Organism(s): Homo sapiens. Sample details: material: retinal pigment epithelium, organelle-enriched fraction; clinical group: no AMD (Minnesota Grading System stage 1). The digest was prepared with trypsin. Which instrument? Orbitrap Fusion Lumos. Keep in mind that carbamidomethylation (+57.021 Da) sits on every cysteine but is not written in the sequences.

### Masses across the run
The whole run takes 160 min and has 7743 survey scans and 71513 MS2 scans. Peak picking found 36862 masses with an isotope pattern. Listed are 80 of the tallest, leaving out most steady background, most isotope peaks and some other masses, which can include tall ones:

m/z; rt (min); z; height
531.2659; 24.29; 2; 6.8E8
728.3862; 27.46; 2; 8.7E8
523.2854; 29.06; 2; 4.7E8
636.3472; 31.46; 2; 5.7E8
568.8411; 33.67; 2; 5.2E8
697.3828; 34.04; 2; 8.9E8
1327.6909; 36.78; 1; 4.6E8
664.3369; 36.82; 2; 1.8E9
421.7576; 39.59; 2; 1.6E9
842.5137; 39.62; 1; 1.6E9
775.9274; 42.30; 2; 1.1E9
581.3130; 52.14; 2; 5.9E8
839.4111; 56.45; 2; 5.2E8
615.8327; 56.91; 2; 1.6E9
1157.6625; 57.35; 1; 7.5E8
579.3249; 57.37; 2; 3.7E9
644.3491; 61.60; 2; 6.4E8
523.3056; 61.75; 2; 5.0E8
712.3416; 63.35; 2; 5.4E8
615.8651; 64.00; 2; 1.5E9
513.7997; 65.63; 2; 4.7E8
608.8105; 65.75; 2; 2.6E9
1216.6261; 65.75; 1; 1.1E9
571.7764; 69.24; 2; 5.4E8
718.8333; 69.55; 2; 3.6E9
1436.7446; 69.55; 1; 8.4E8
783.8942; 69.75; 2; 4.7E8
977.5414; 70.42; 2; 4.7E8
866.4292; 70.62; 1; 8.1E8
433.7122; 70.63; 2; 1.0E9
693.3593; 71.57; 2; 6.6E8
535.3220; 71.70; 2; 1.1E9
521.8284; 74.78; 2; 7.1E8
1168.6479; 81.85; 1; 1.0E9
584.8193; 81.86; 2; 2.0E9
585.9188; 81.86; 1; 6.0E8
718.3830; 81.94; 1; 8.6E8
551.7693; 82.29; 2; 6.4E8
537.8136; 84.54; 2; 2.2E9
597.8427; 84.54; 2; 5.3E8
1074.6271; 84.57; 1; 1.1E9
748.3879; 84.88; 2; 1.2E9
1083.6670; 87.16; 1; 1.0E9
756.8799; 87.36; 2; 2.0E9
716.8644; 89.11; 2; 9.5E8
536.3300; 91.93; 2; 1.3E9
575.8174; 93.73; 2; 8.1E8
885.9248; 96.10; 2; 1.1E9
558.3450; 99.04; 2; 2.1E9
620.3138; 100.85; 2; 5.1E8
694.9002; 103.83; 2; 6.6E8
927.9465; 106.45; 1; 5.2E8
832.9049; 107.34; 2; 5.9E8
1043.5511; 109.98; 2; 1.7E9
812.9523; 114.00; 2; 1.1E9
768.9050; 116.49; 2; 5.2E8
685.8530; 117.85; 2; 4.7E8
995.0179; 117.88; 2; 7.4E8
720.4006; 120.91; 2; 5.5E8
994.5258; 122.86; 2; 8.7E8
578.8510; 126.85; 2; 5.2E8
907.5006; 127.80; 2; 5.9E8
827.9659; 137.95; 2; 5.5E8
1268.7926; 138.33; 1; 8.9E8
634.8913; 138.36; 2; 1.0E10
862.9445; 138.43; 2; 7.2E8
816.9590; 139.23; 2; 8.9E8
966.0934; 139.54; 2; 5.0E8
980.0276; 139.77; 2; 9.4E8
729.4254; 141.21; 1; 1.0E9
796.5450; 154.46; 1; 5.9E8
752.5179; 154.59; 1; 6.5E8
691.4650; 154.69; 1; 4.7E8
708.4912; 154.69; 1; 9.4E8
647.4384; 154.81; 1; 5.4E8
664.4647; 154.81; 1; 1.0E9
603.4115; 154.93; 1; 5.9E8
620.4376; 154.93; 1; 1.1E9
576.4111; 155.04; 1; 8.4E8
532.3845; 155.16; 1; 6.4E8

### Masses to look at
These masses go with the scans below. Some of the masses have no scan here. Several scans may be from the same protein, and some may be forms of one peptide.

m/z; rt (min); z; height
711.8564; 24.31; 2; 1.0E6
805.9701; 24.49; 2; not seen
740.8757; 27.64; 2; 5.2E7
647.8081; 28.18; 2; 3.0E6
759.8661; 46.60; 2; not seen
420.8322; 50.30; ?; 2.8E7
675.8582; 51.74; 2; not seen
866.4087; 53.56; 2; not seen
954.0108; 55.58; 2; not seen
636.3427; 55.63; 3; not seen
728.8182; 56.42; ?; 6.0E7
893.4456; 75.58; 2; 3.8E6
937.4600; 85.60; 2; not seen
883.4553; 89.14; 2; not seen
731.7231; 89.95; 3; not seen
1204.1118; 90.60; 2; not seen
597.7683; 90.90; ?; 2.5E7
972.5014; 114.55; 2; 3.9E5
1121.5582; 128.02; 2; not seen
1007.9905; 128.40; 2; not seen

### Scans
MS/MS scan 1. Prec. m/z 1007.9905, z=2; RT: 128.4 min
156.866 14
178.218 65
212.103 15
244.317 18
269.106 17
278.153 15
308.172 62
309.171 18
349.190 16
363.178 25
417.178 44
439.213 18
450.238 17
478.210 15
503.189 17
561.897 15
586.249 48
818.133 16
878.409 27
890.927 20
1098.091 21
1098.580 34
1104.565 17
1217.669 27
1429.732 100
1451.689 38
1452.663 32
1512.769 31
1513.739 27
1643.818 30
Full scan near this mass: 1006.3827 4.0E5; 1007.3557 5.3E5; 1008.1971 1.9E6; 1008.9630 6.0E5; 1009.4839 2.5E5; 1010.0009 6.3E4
Assigned peaks: b3 308.172 | y3 363.178 | b4 439.213 | y4 478.210 | b5 586.249 | y8 878.409 | y10 1104.565 | y11 1217.669 | y13 1429.732 | y14-CH4SO 1512.769 | y15-CH4SO 1643.818
Sequence: VAHMM[+15.9949]PDILLALTDDMGR (prob. 90%)
Protein: Lecithin retinol acyltransferase (LRAT, O95237)

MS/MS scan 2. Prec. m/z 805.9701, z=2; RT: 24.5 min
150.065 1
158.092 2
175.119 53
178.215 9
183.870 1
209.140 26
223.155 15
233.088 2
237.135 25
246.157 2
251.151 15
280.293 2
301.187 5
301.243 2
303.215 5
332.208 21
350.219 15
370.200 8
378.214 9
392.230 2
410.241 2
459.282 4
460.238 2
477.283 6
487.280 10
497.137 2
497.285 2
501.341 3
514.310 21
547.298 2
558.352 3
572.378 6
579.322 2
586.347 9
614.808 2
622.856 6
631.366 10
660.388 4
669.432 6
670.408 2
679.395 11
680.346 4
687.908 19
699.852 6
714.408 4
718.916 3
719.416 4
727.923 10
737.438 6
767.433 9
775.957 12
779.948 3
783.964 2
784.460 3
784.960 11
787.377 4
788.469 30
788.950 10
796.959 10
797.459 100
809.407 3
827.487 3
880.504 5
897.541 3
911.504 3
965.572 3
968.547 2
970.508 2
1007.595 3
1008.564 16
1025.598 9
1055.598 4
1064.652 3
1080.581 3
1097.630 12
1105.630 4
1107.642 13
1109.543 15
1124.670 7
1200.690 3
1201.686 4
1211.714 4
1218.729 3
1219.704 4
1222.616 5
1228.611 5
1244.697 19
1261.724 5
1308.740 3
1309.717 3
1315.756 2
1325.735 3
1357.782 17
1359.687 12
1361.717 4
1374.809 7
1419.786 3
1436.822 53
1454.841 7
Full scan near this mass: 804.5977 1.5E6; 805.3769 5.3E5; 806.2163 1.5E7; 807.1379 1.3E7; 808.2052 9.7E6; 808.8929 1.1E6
Assigned peaks: y1-NH3 158.092 | y1 175.119 | a2 209.140 | internal LH-CO 223.155 | b2 237.135 | internal LH 251.151 | y2 303.215 | b3-H2O 332.208 | b3 350.219 | a4 459.282 | b4 487.280 | y4-NH3 497.285 | y4 514.310 | a5 558.352 | b5 586.347 | y10-NH3^2+ 622.856 | y10^2+ 631.366 | y5 670.408 | y11-NH3^2+ 679.395 | y11^2+ 687.908 | b6 714.408 | b12^2+ 718.916 | b12^2+ isotope 719.416 | y12^2+ 737.438 | y6-NH3 767.433 | y6 784.460 | precursor-H2O^2+ 796.959 | precursor-NH3^2+ 797.459 | b7 827.487 | y7-NH3 880.504 | y7 897.541 | y8-NH3 1008.564 | y8 1025.598 | b9 1097.630 | y9-NH3 1107.642 | y9 1124.670 | y10-NH3 1244.697 | y10 1261.724 | b11 1308.740 | y11-NH3 1357.782 | y11 1374.809 | b12-NH3 1419.786 | b12 1436.822
Sequence: HVLHVQLNRPNKR (prob. 99%)
Protein: Delta(3,5)-Delta(2,4)-dienoyl-CoA isomerase, mitochondrial (ECH1, Q13011)

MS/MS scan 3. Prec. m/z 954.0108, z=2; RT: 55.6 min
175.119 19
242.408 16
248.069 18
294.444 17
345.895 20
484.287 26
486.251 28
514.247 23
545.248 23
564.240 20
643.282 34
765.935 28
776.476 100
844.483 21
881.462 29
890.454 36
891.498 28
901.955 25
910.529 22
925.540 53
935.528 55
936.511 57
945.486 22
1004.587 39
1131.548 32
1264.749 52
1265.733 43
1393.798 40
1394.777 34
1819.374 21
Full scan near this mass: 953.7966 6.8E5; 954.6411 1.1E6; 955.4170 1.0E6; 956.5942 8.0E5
Assigned peaks: b5 514.247 | b6 643.282 | y12^2+ 765.935 | y6 776.476 | y7 891.498 | precursor-NH3^2+ 945.486 | y8 1004.587 | b10 1131.548 | y10 1264.749 | y11 1393.798
Sequence: GYVGHEFILDTRPFKK (prob. 90%)
Protein: Glycine dehydrogenase (decarboxylating), mitochondrial (GLDC, P23378)

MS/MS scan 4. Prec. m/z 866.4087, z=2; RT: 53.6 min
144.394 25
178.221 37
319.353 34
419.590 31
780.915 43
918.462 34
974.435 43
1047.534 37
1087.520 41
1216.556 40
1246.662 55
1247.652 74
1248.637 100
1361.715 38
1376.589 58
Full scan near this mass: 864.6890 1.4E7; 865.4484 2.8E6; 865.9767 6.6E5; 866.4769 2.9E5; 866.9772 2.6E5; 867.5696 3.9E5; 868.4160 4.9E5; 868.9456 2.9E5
Assigned peaks: y8 974.435 | y9 1087.520 | y10 1216.556 | y11 1376.589
Sequence: KNLCEININ[+0.9840]DNMPR (prob. 35%); alternatively KNLCEININDN[+0.9840]MPR (prob. 30%); alternatively KNLCEIN[+0.9840]INDNMPR (prob. 15%)
The doubt is over which residue is modified.
Protein: WD repeat-containing protein 91 (WDR91, A4D1P6)

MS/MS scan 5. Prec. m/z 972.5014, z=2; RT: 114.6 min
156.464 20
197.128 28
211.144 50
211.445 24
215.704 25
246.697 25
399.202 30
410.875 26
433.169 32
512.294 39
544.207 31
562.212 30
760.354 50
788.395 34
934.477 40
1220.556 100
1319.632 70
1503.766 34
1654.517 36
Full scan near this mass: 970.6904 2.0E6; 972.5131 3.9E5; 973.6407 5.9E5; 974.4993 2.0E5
Assigned peaks: internal PV 197.128 | b2 211.144 | b5 512.294 | y6-H2O 788.395 | y8 934.477 | y11 1220.556 | y12 1319.632 | y14 1503.766
Sequence: IPVMALVGNDAGW[+15.9949]TQISR (prob. 35%)
Protein: 2-hydroxyacyl-CoA lyase 2 (ILVBL, A1L0T0), if the peptide is right

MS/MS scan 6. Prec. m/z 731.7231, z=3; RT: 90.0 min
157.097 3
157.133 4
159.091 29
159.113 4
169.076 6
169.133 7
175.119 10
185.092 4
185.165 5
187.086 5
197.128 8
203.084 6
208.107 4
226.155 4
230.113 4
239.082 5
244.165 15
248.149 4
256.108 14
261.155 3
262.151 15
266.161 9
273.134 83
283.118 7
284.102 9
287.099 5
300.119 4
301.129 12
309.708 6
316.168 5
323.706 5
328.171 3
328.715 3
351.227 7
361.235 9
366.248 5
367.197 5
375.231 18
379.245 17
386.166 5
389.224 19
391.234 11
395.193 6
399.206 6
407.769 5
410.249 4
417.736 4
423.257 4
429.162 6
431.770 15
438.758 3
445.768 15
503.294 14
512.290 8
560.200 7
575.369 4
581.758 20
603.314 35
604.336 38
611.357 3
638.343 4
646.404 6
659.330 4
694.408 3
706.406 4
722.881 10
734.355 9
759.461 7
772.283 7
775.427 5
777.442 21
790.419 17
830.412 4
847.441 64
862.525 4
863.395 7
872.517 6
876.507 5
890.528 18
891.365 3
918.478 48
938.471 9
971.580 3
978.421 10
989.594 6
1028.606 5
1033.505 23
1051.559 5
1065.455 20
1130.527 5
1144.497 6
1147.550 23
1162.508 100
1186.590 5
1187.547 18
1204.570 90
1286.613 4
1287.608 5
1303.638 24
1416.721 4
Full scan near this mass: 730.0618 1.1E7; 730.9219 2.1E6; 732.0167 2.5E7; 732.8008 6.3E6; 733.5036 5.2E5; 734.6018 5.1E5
Assigned peaks: internal VG 157.097 | immonium W 159.091 | internal PV-CO 169.133 | y1 175.119 | internal PV 197.128 | internal MA 203.084 | internal TQ 230.113 | b2-H2O 248.149 | y2 262.151 | b2 266.161 | internal GND 287.099 | internal MAL 316.168 | internal PVM 328.171 | b3-H2O 361.235 | y3 375.231 | b3 379.245 | internal VGND 386.166 | b7^2+ 389.224 | internal PVMA 399.206 | b8^2+ 445.768 | y4 503.294 | internal PVMAL 512.290 | b5 575.369 | y5 604.336 | internal PVMALV 611.357 | b12^2+ 638.343 | b6 706.406 | b7 777.442 | y6 790.419 | y7-NH3 830.412 | y7 847.441 | b8-H2O 872.517 | b8 890.528 | y8 918.478 | b9-H2O 971.580 | b9 989.594 | b10-H2O 1028.606 | y9 1033.505 | y10-NH3 1130.527 | y10 1147.550 | y11-NH3 1187.547 | y11 1204.570 | y12-NH3 1286.613 | y12-NH3 isotope 1287.608 | y12 1303.638 | y13 1416.721
Sequence: HKIPVMALVGNDAGWTQISR (prob. 99%)
Protein: 2-hydroxyacyl-CoA lyase 2 (ILVBL, A1L0T0)

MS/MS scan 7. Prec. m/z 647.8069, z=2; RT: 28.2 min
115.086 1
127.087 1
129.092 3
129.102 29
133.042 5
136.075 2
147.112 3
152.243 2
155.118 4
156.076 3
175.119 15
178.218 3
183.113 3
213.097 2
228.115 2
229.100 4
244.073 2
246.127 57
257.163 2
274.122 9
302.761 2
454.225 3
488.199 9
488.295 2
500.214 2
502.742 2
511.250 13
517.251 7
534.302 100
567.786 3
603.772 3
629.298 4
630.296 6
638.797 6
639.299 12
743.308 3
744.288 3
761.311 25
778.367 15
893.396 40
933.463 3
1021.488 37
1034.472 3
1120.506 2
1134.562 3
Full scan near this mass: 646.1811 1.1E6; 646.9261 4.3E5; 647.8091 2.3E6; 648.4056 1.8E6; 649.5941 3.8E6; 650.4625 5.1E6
Assigned peaks: a1 133.042 | immonium Y 136.075 | y1 175.119 | a2 246.127 | y2-NH3 257.163 | b2 274.122 | internal KDED 488.199 | b4-NH3 500.214 | y8-NH3^2+ 502.742 | y8^2+ 511.250 | b4 517.251 | y4 534.302 | y9^2+ 567.786 | precursor-H2O^2+ 638.797 | precursor-NH3^2+ 639.299 | b6-H2O 743.308 | b6-NH3 744.288 | b6 761.311 | y6 778.367 | y7 893.396 | y8 1021.488 | b9 1120.506 | y9 1134.562
Sequence: CLKDEDPYVR (prob. 99%)
Protein: AP-2 complex subunit beta (AP2B1, P63010) (or a close relative)

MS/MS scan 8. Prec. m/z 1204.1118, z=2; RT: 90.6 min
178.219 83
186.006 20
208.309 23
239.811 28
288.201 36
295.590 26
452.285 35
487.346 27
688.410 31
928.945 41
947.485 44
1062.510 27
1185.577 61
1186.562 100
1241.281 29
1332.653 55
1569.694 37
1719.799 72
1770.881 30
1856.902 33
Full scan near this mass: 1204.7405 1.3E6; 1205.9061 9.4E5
Assigned peaks: y2 288.201 | b5 452.285 | b7 688.410 | y18^2+ 928.945 | y8 947.485 | y9 1062.510 | y13 1332.653 | y17 1719.799 | y18 1856.902
Sequence: PVIAAVHGGCIGGGVDLVTACDIR (prob. 90%)
Protein: Delta(3,5)-Delta(2,4)-dienoyl-CoA isomerase, mitochondrial (ECH1, Q13011)

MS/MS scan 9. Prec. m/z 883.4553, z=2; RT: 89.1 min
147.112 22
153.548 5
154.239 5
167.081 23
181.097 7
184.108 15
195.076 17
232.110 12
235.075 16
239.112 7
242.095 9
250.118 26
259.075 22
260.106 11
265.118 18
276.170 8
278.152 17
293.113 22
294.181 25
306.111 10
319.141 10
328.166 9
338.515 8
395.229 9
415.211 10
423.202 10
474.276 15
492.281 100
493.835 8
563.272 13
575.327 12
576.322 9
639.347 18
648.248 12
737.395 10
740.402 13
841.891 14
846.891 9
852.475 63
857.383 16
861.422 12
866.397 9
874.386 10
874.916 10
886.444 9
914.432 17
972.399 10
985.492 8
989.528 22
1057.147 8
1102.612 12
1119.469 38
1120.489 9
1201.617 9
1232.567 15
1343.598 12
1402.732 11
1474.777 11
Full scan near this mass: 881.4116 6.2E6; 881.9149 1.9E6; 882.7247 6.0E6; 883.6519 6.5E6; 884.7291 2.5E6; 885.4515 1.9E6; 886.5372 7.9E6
Assigned peaks: y1 147.112 | a2 265.118 | y2 278.152 | b2 293.113 | y3 415.211 | internal PLNLH 575.327 | y14^2+ 737.395 | y7 852.475 | a9 886.444 | b9 914.432 | y8 989.528 | y9 1102.612
Sequence: YEAGGSVIHPLNLHMK (prob. 90%)
Protein: Prenylcysteine oxidase 1 (PCYOX1, Q9UHG3)

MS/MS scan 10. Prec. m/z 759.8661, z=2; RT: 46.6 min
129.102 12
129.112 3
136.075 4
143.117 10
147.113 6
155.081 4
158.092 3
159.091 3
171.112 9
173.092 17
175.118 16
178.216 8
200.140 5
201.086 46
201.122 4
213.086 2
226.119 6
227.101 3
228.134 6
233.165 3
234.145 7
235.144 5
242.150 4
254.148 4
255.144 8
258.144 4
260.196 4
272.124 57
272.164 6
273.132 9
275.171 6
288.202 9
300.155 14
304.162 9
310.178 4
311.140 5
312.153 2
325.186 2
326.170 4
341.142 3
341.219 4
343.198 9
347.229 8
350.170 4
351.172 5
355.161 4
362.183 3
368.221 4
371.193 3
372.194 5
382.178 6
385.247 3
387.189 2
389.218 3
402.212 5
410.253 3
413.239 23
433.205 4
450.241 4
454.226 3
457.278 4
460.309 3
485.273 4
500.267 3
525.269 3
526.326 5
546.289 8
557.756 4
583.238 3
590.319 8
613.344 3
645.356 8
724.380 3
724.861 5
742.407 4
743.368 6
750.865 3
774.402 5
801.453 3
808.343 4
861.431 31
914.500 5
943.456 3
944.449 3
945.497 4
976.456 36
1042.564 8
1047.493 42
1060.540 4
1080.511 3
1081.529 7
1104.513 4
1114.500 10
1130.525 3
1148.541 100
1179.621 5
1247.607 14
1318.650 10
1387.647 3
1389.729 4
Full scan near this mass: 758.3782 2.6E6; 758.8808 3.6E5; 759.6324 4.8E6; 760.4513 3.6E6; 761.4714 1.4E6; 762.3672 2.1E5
Assigned peaks: immonium R 129.112 | internal AV-CO 143.117 | y1-NH3 158.092 | internal AV 171.112 | a2 173.092 | y1 175.118 | b2 201.086 | internal VT 201.122 | b3 272.124 | internal EAV 300.155 | y2 304.162 | a4 343.198 | b4 371.193 | internal VTAD 387.189 | y3 433.205 | b5-H2O 454.226 | b6-H2O 525.269 | y4 546.289 | y5 645.356 | precursor-H2O^2+ 750.865 | y6 774.402 | y7 861.431 | y8 976.456 | y9 1047.493 | y10-H2O 1130.525 | y10 1148.541 | y11 1247.607 | y12 1318.650
Sequence: AEAVTADSEVLEER (prob. 99%)
Protein: Complex I assembly factor TIMMDC1, mitochondrial (TIMMDC1, Q9NPL8)

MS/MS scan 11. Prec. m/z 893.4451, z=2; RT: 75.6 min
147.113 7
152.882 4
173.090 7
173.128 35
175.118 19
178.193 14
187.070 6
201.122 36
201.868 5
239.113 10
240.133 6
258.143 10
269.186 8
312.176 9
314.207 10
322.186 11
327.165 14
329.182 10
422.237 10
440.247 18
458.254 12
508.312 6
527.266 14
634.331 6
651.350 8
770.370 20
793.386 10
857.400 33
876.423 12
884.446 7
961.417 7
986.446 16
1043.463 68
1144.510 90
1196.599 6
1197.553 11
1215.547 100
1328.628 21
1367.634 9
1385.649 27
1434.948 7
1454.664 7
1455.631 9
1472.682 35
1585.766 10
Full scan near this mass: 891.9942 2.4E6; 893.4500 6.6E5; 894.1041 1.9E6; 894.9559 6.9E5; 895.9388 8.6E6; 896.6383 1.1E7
Assigned peaks: internal AT 173.090 | a2 173.128 | y1 175.118 | internal GE 187.070 | b2 201.122 | internal LSG-H2O 240.133 | internal LSG 258.143 | y2 312.176 | b3 314.207 | internal SGLA 329.182 | b5-H2O 440.247 | b5 458.254 | y4 527.266 | y6 770.370 | y15^2+ 793.386 | y7 857.400 | precursor-H2O^2+ 884.446 | y8 986.446 | y9 1043.463 | y10 1144.510 | y11 1215.547 | y12 1328.628 | y13-H2O 1367.634 | y13 1385.649 | y14-H2O 1454.664 | y14 1472.682 | y15 1585.766
Sequence: SLLSGLATGESGWSQHR (prob. 99%)
Protein: WD repeat-containing protein 91 (WDR91, A4D1P6)

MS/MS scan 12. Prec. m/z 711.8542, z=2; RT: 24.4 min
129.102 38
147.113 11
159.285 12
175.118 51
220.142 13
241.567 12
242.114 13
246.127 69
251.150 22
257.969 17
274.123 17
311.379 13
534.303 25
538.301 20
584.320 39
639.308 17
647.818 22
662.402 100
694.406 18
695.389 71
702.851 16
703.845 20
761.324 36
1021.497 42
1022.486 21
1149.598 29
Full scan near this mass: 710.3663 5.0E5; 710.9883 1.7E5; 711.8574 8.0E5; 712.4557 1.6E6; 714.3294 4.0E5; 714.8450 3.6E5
Compared with scan 7, the neutral mass is about 128.09 Da heavier. Recurring here: scan 7's b2 and b6. Shifted by that mass: that scan's y4 to 662.402 (y5 here), y7 to 1021.497 (y8 here), y8 to 1149.598 (y9 here).
Assigned peaks: y1-H2O 129.102 | y1 147.113 | a2 246.127 | b2 274.123 | y5 662.402 | precursor-H2O^2+ 702.851 | b6 761.324 | y8 1021.497 | y9 1149.598
Sequence: CLKDEDPYVRK (prob. 90%)
Protein: AP-2 complex subunit beta (AP2B1, P63010) (or a close relative)

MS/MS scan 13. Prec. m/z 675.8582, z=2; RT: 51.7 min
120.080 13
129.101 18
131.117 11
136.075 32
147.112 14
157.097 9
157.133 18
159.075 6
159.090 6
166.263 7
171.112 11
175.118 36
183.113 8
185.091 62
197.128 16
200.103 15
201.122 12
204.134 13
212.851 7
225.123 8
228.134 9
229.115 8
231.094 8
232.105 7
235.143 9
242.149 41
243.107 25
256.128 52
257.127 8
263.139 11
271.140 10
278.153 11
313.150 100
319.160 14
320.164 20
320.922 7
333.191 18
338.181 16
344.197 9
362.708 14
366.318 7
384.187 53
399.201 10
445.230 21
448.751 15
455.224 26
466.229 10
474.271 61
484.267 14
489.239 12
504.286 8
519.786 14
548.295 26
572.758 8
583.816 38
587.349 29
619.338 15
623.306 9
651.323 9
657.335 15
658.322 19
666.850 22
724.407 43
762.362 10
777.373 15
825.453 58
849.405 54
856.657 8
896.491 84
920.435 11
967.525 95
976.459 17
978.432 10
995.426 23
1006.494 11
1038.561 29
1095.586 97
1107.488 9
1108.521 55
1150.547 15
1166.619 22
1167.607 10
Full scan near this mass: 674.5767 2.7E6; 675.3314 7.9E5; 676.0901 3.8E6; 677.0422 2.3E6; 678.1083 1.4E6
Assigned peaks: a2 157.097 | internal VA 171.112 | y1 175.118 | b2 185.091 | internal AAG 200.103 | internal EV-CO 201.122 | a3 228.134 | internal EV 229.115 | b3 256.128 | internal AAGA 271.140 | b4 313.150 | b5 384.187 | y8^2+ 448.751 | b6 455.224 | y4 474.271 | y9^2+ 484.267 | y10^2+ 519.786 | y11^2+ 548.295 | y12^2+ 583.816 | y5 587.349 | y13^2+ 619.338 | precursor-H2O^2+ 666.850 | y6 724.407 | y7 825.453 | y8 896.491 | y9 967.525 | b11 1006.494 | y10 1038.561 | y11 1095.586 | y12 1166.619
Sequence: [+42.0106]-AAAGAAATHLEVAR (prob. 99%)
Protein: GPI-anchor transamidase component PIGS (PIGS, Q96S52)

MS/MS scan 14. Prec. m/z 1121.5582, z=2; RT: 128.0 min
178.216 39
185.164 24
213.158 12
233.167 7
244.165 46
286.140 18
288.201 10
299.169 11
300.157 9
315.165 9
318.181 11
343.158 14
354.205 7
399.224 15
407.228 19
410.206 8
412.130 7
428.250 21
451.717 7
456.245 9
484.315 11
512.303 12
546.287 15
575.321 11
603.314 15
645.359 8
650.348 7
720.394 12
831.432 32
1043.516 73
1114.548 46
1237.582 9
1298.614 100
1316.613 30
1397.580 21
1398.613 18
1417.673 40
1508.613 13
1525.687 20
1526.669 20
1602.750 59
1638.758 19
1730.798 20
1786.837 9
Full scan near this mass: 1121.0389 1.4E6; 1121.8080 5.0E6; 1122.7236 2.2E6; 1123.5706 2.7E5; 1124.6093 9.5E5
Assigned peaks: a2 185.164 | b2 213.158 | internal VEG 286.140 | y2 288.201 | internal GLQ 299.169 | b4 399.224 | b5 512.303 | y4 546.287 | y5 645.359 | y6 831.432 | y8 1043.516 | y9 1114.548 | y10-H2O 1298.614 | y10 1316.613 | y11 1417.673 | y13 1602.750 | y14 1730.798
Sequence: LVEGLQGQTW[+15.9949]APDWVEELR (prob. 90%)
Protein: 2-hydroxyacyl-CoA lyase 2 (ILVBL, A1L0T0)

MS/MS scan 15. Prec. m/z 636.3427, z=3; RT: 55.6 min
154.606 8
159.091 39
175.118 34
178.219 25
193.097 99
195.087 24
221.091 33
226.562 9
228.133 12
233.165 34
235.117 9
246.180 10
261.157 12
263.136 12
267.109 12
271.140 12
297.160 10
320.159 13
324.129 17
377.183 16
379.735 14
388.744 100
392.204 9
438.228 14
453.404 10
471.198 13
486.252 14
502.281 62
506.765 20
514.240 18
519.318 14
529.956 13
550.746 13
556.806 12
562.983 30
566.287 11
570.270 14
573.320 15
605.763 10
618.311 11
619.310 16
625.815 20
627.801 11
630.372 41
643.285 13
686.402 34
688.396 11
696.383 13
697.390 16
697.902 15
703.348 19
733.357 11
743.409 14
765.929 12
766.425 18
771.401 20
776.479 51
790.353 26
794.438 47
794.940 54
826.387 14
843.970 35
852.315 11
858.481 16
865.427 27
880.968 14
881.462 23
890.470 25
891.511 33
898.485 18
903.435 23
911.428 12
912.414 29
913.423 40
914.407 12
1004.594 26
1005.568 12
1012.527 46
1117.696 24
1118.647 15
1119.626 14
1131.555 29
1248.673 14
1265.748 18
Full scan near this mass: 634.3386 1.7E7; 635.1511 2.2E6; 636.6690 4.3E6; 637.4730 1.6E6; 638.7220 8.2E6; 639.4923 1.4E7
Same neutral mass as scan 3, in a different charge state and at about the same time. Shared peaks include that scan's b5, b6, b10, y6, y7, y8 and y12^2+.
Assigned peaks: a2 193.097 | b2 221.091 | b3 320.159 | internal GHE 324.129 | b4 377.183 | y6-H2O^2+ 379.735 | y6^2+ 388.744 | internal GHEF 471.198 | internal TRPF 502.281 | b5 514.240 | y14^3+ 562.983 | b10^2+ 566.287 | b6 643.285 | y11-H2O^2+ 688.396 | y11^2+ 697.390 | y12^2+ 765.929 | y12^2+ isotope 766.425 | y6 776.479 | b7 790.353 | y13^2+ 794.438 | y13^2+ isotope 794.940 | y14^2+ 843.970 | b15^2+ 880.968 | b15^2+ isotope 881.462 | y7 891.511 | b8 903.435 | y8 1004.594 | b10 1131.555
Sequence: GYVGHEFILDTRPFKK (prob. 99%)
Protein: Glycine dehydrogenase (decarboxylating), mitochondrial (GLDC, P23378)

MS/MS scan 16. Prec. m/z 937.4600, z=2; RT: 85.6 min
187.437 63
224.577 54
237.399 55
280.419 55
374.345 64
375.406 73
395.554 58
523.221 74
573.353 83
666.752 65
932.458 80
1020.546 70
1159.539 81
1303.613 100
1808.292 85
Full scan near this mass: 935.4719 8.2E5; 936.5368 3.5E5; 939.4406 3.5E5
Assigned peaks: y4 573.353 | y7 932.458 | y10 1303.613
Sequence: EKEAILEEEDDLWVR (prob. 60%)
Protein: Syntaxin-binding protein 3 (STXBP3, O00186), if the peptide is right

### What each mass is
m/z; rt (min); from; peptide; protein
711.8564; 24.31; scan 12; CLKDEDPYVRK; AP2B1 (or a close relative)
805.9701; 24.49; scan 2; HVLHVQLNRPNKR; ECH1
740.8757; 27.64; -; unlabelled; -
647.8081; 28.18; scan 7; CLKDEDPYVR; AP2B1 (or a close relative)
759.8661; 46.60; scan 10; AEAVTADSEVLEER; TIMMDC1
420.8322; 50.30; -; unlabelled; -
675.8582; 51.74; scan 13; [+42.0106]-AAAGAAATHLEVAR; PIGS
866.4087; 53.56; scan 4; KNLCEININ[+0.9840]DNMPR (site uncertain); WDR91
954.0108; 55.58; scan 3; GYVGHEFILDTRPFKK; GLDC
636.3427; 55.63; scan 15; GYVGHEFILDTRPFKK; GLDC
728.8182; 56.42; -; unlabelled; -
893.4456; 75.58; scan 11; SLLSGLATGESGWSQHR; WDR91
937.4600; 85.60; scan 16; EKEAILEEEDDLWVR (uncertain); STXBP3, if the peptide is right
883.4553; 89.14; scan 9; YEAGGSVIHPLNLHMK; PCYOX1
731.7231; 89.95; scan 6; HKIPVMALVGNDAGWTQISR; ILVBL
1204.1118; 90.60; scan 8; PVIAAVHGGCIGGGVDLVTACDIR; ECH1
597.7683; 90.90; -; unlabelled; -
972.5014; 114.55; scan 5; IPVMALVGNDAGW[+15.9949]TQISR (only a guess); ILVBL, if the peptide is right
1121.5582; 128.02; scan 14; LVEGLQGQTW[+15.9949]APDWVEELR; ILVBL
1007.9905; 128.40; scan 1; VAHMM[+15.9949]PDILLALTDDMGR; LRAT

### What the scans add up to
- Scans 2 and 8: 2 peptides of Delta(3,5)-Delta(2,4)-dienoyl-CoA isomerase, mitochondrial (ECH1, Q13011). These scans cover residues 66-78 and 162-185 of its 328 residues.
- Scans 4 and 11: 2 peptides of WD repeat-containing protein 91 (WDR91, A4D1P6). These scans cover residues 313-329 and 484-497 of its 747 residues.
- Scans 6 and 14: 2 peptides of 2-hydroxyacyl-CoA lyase 2 (ILVBL, A1L0T0). These scans cover residues 405-423 and 537-556 of its 632 residues. Scan 5 may belong here too.
- Scans 7 and 12: 2 peptides of AP-2 complex subunit beta (AP2B1, P63010). These scans cover residues 129-139 of its 937 residues. Each could also come from a close relative.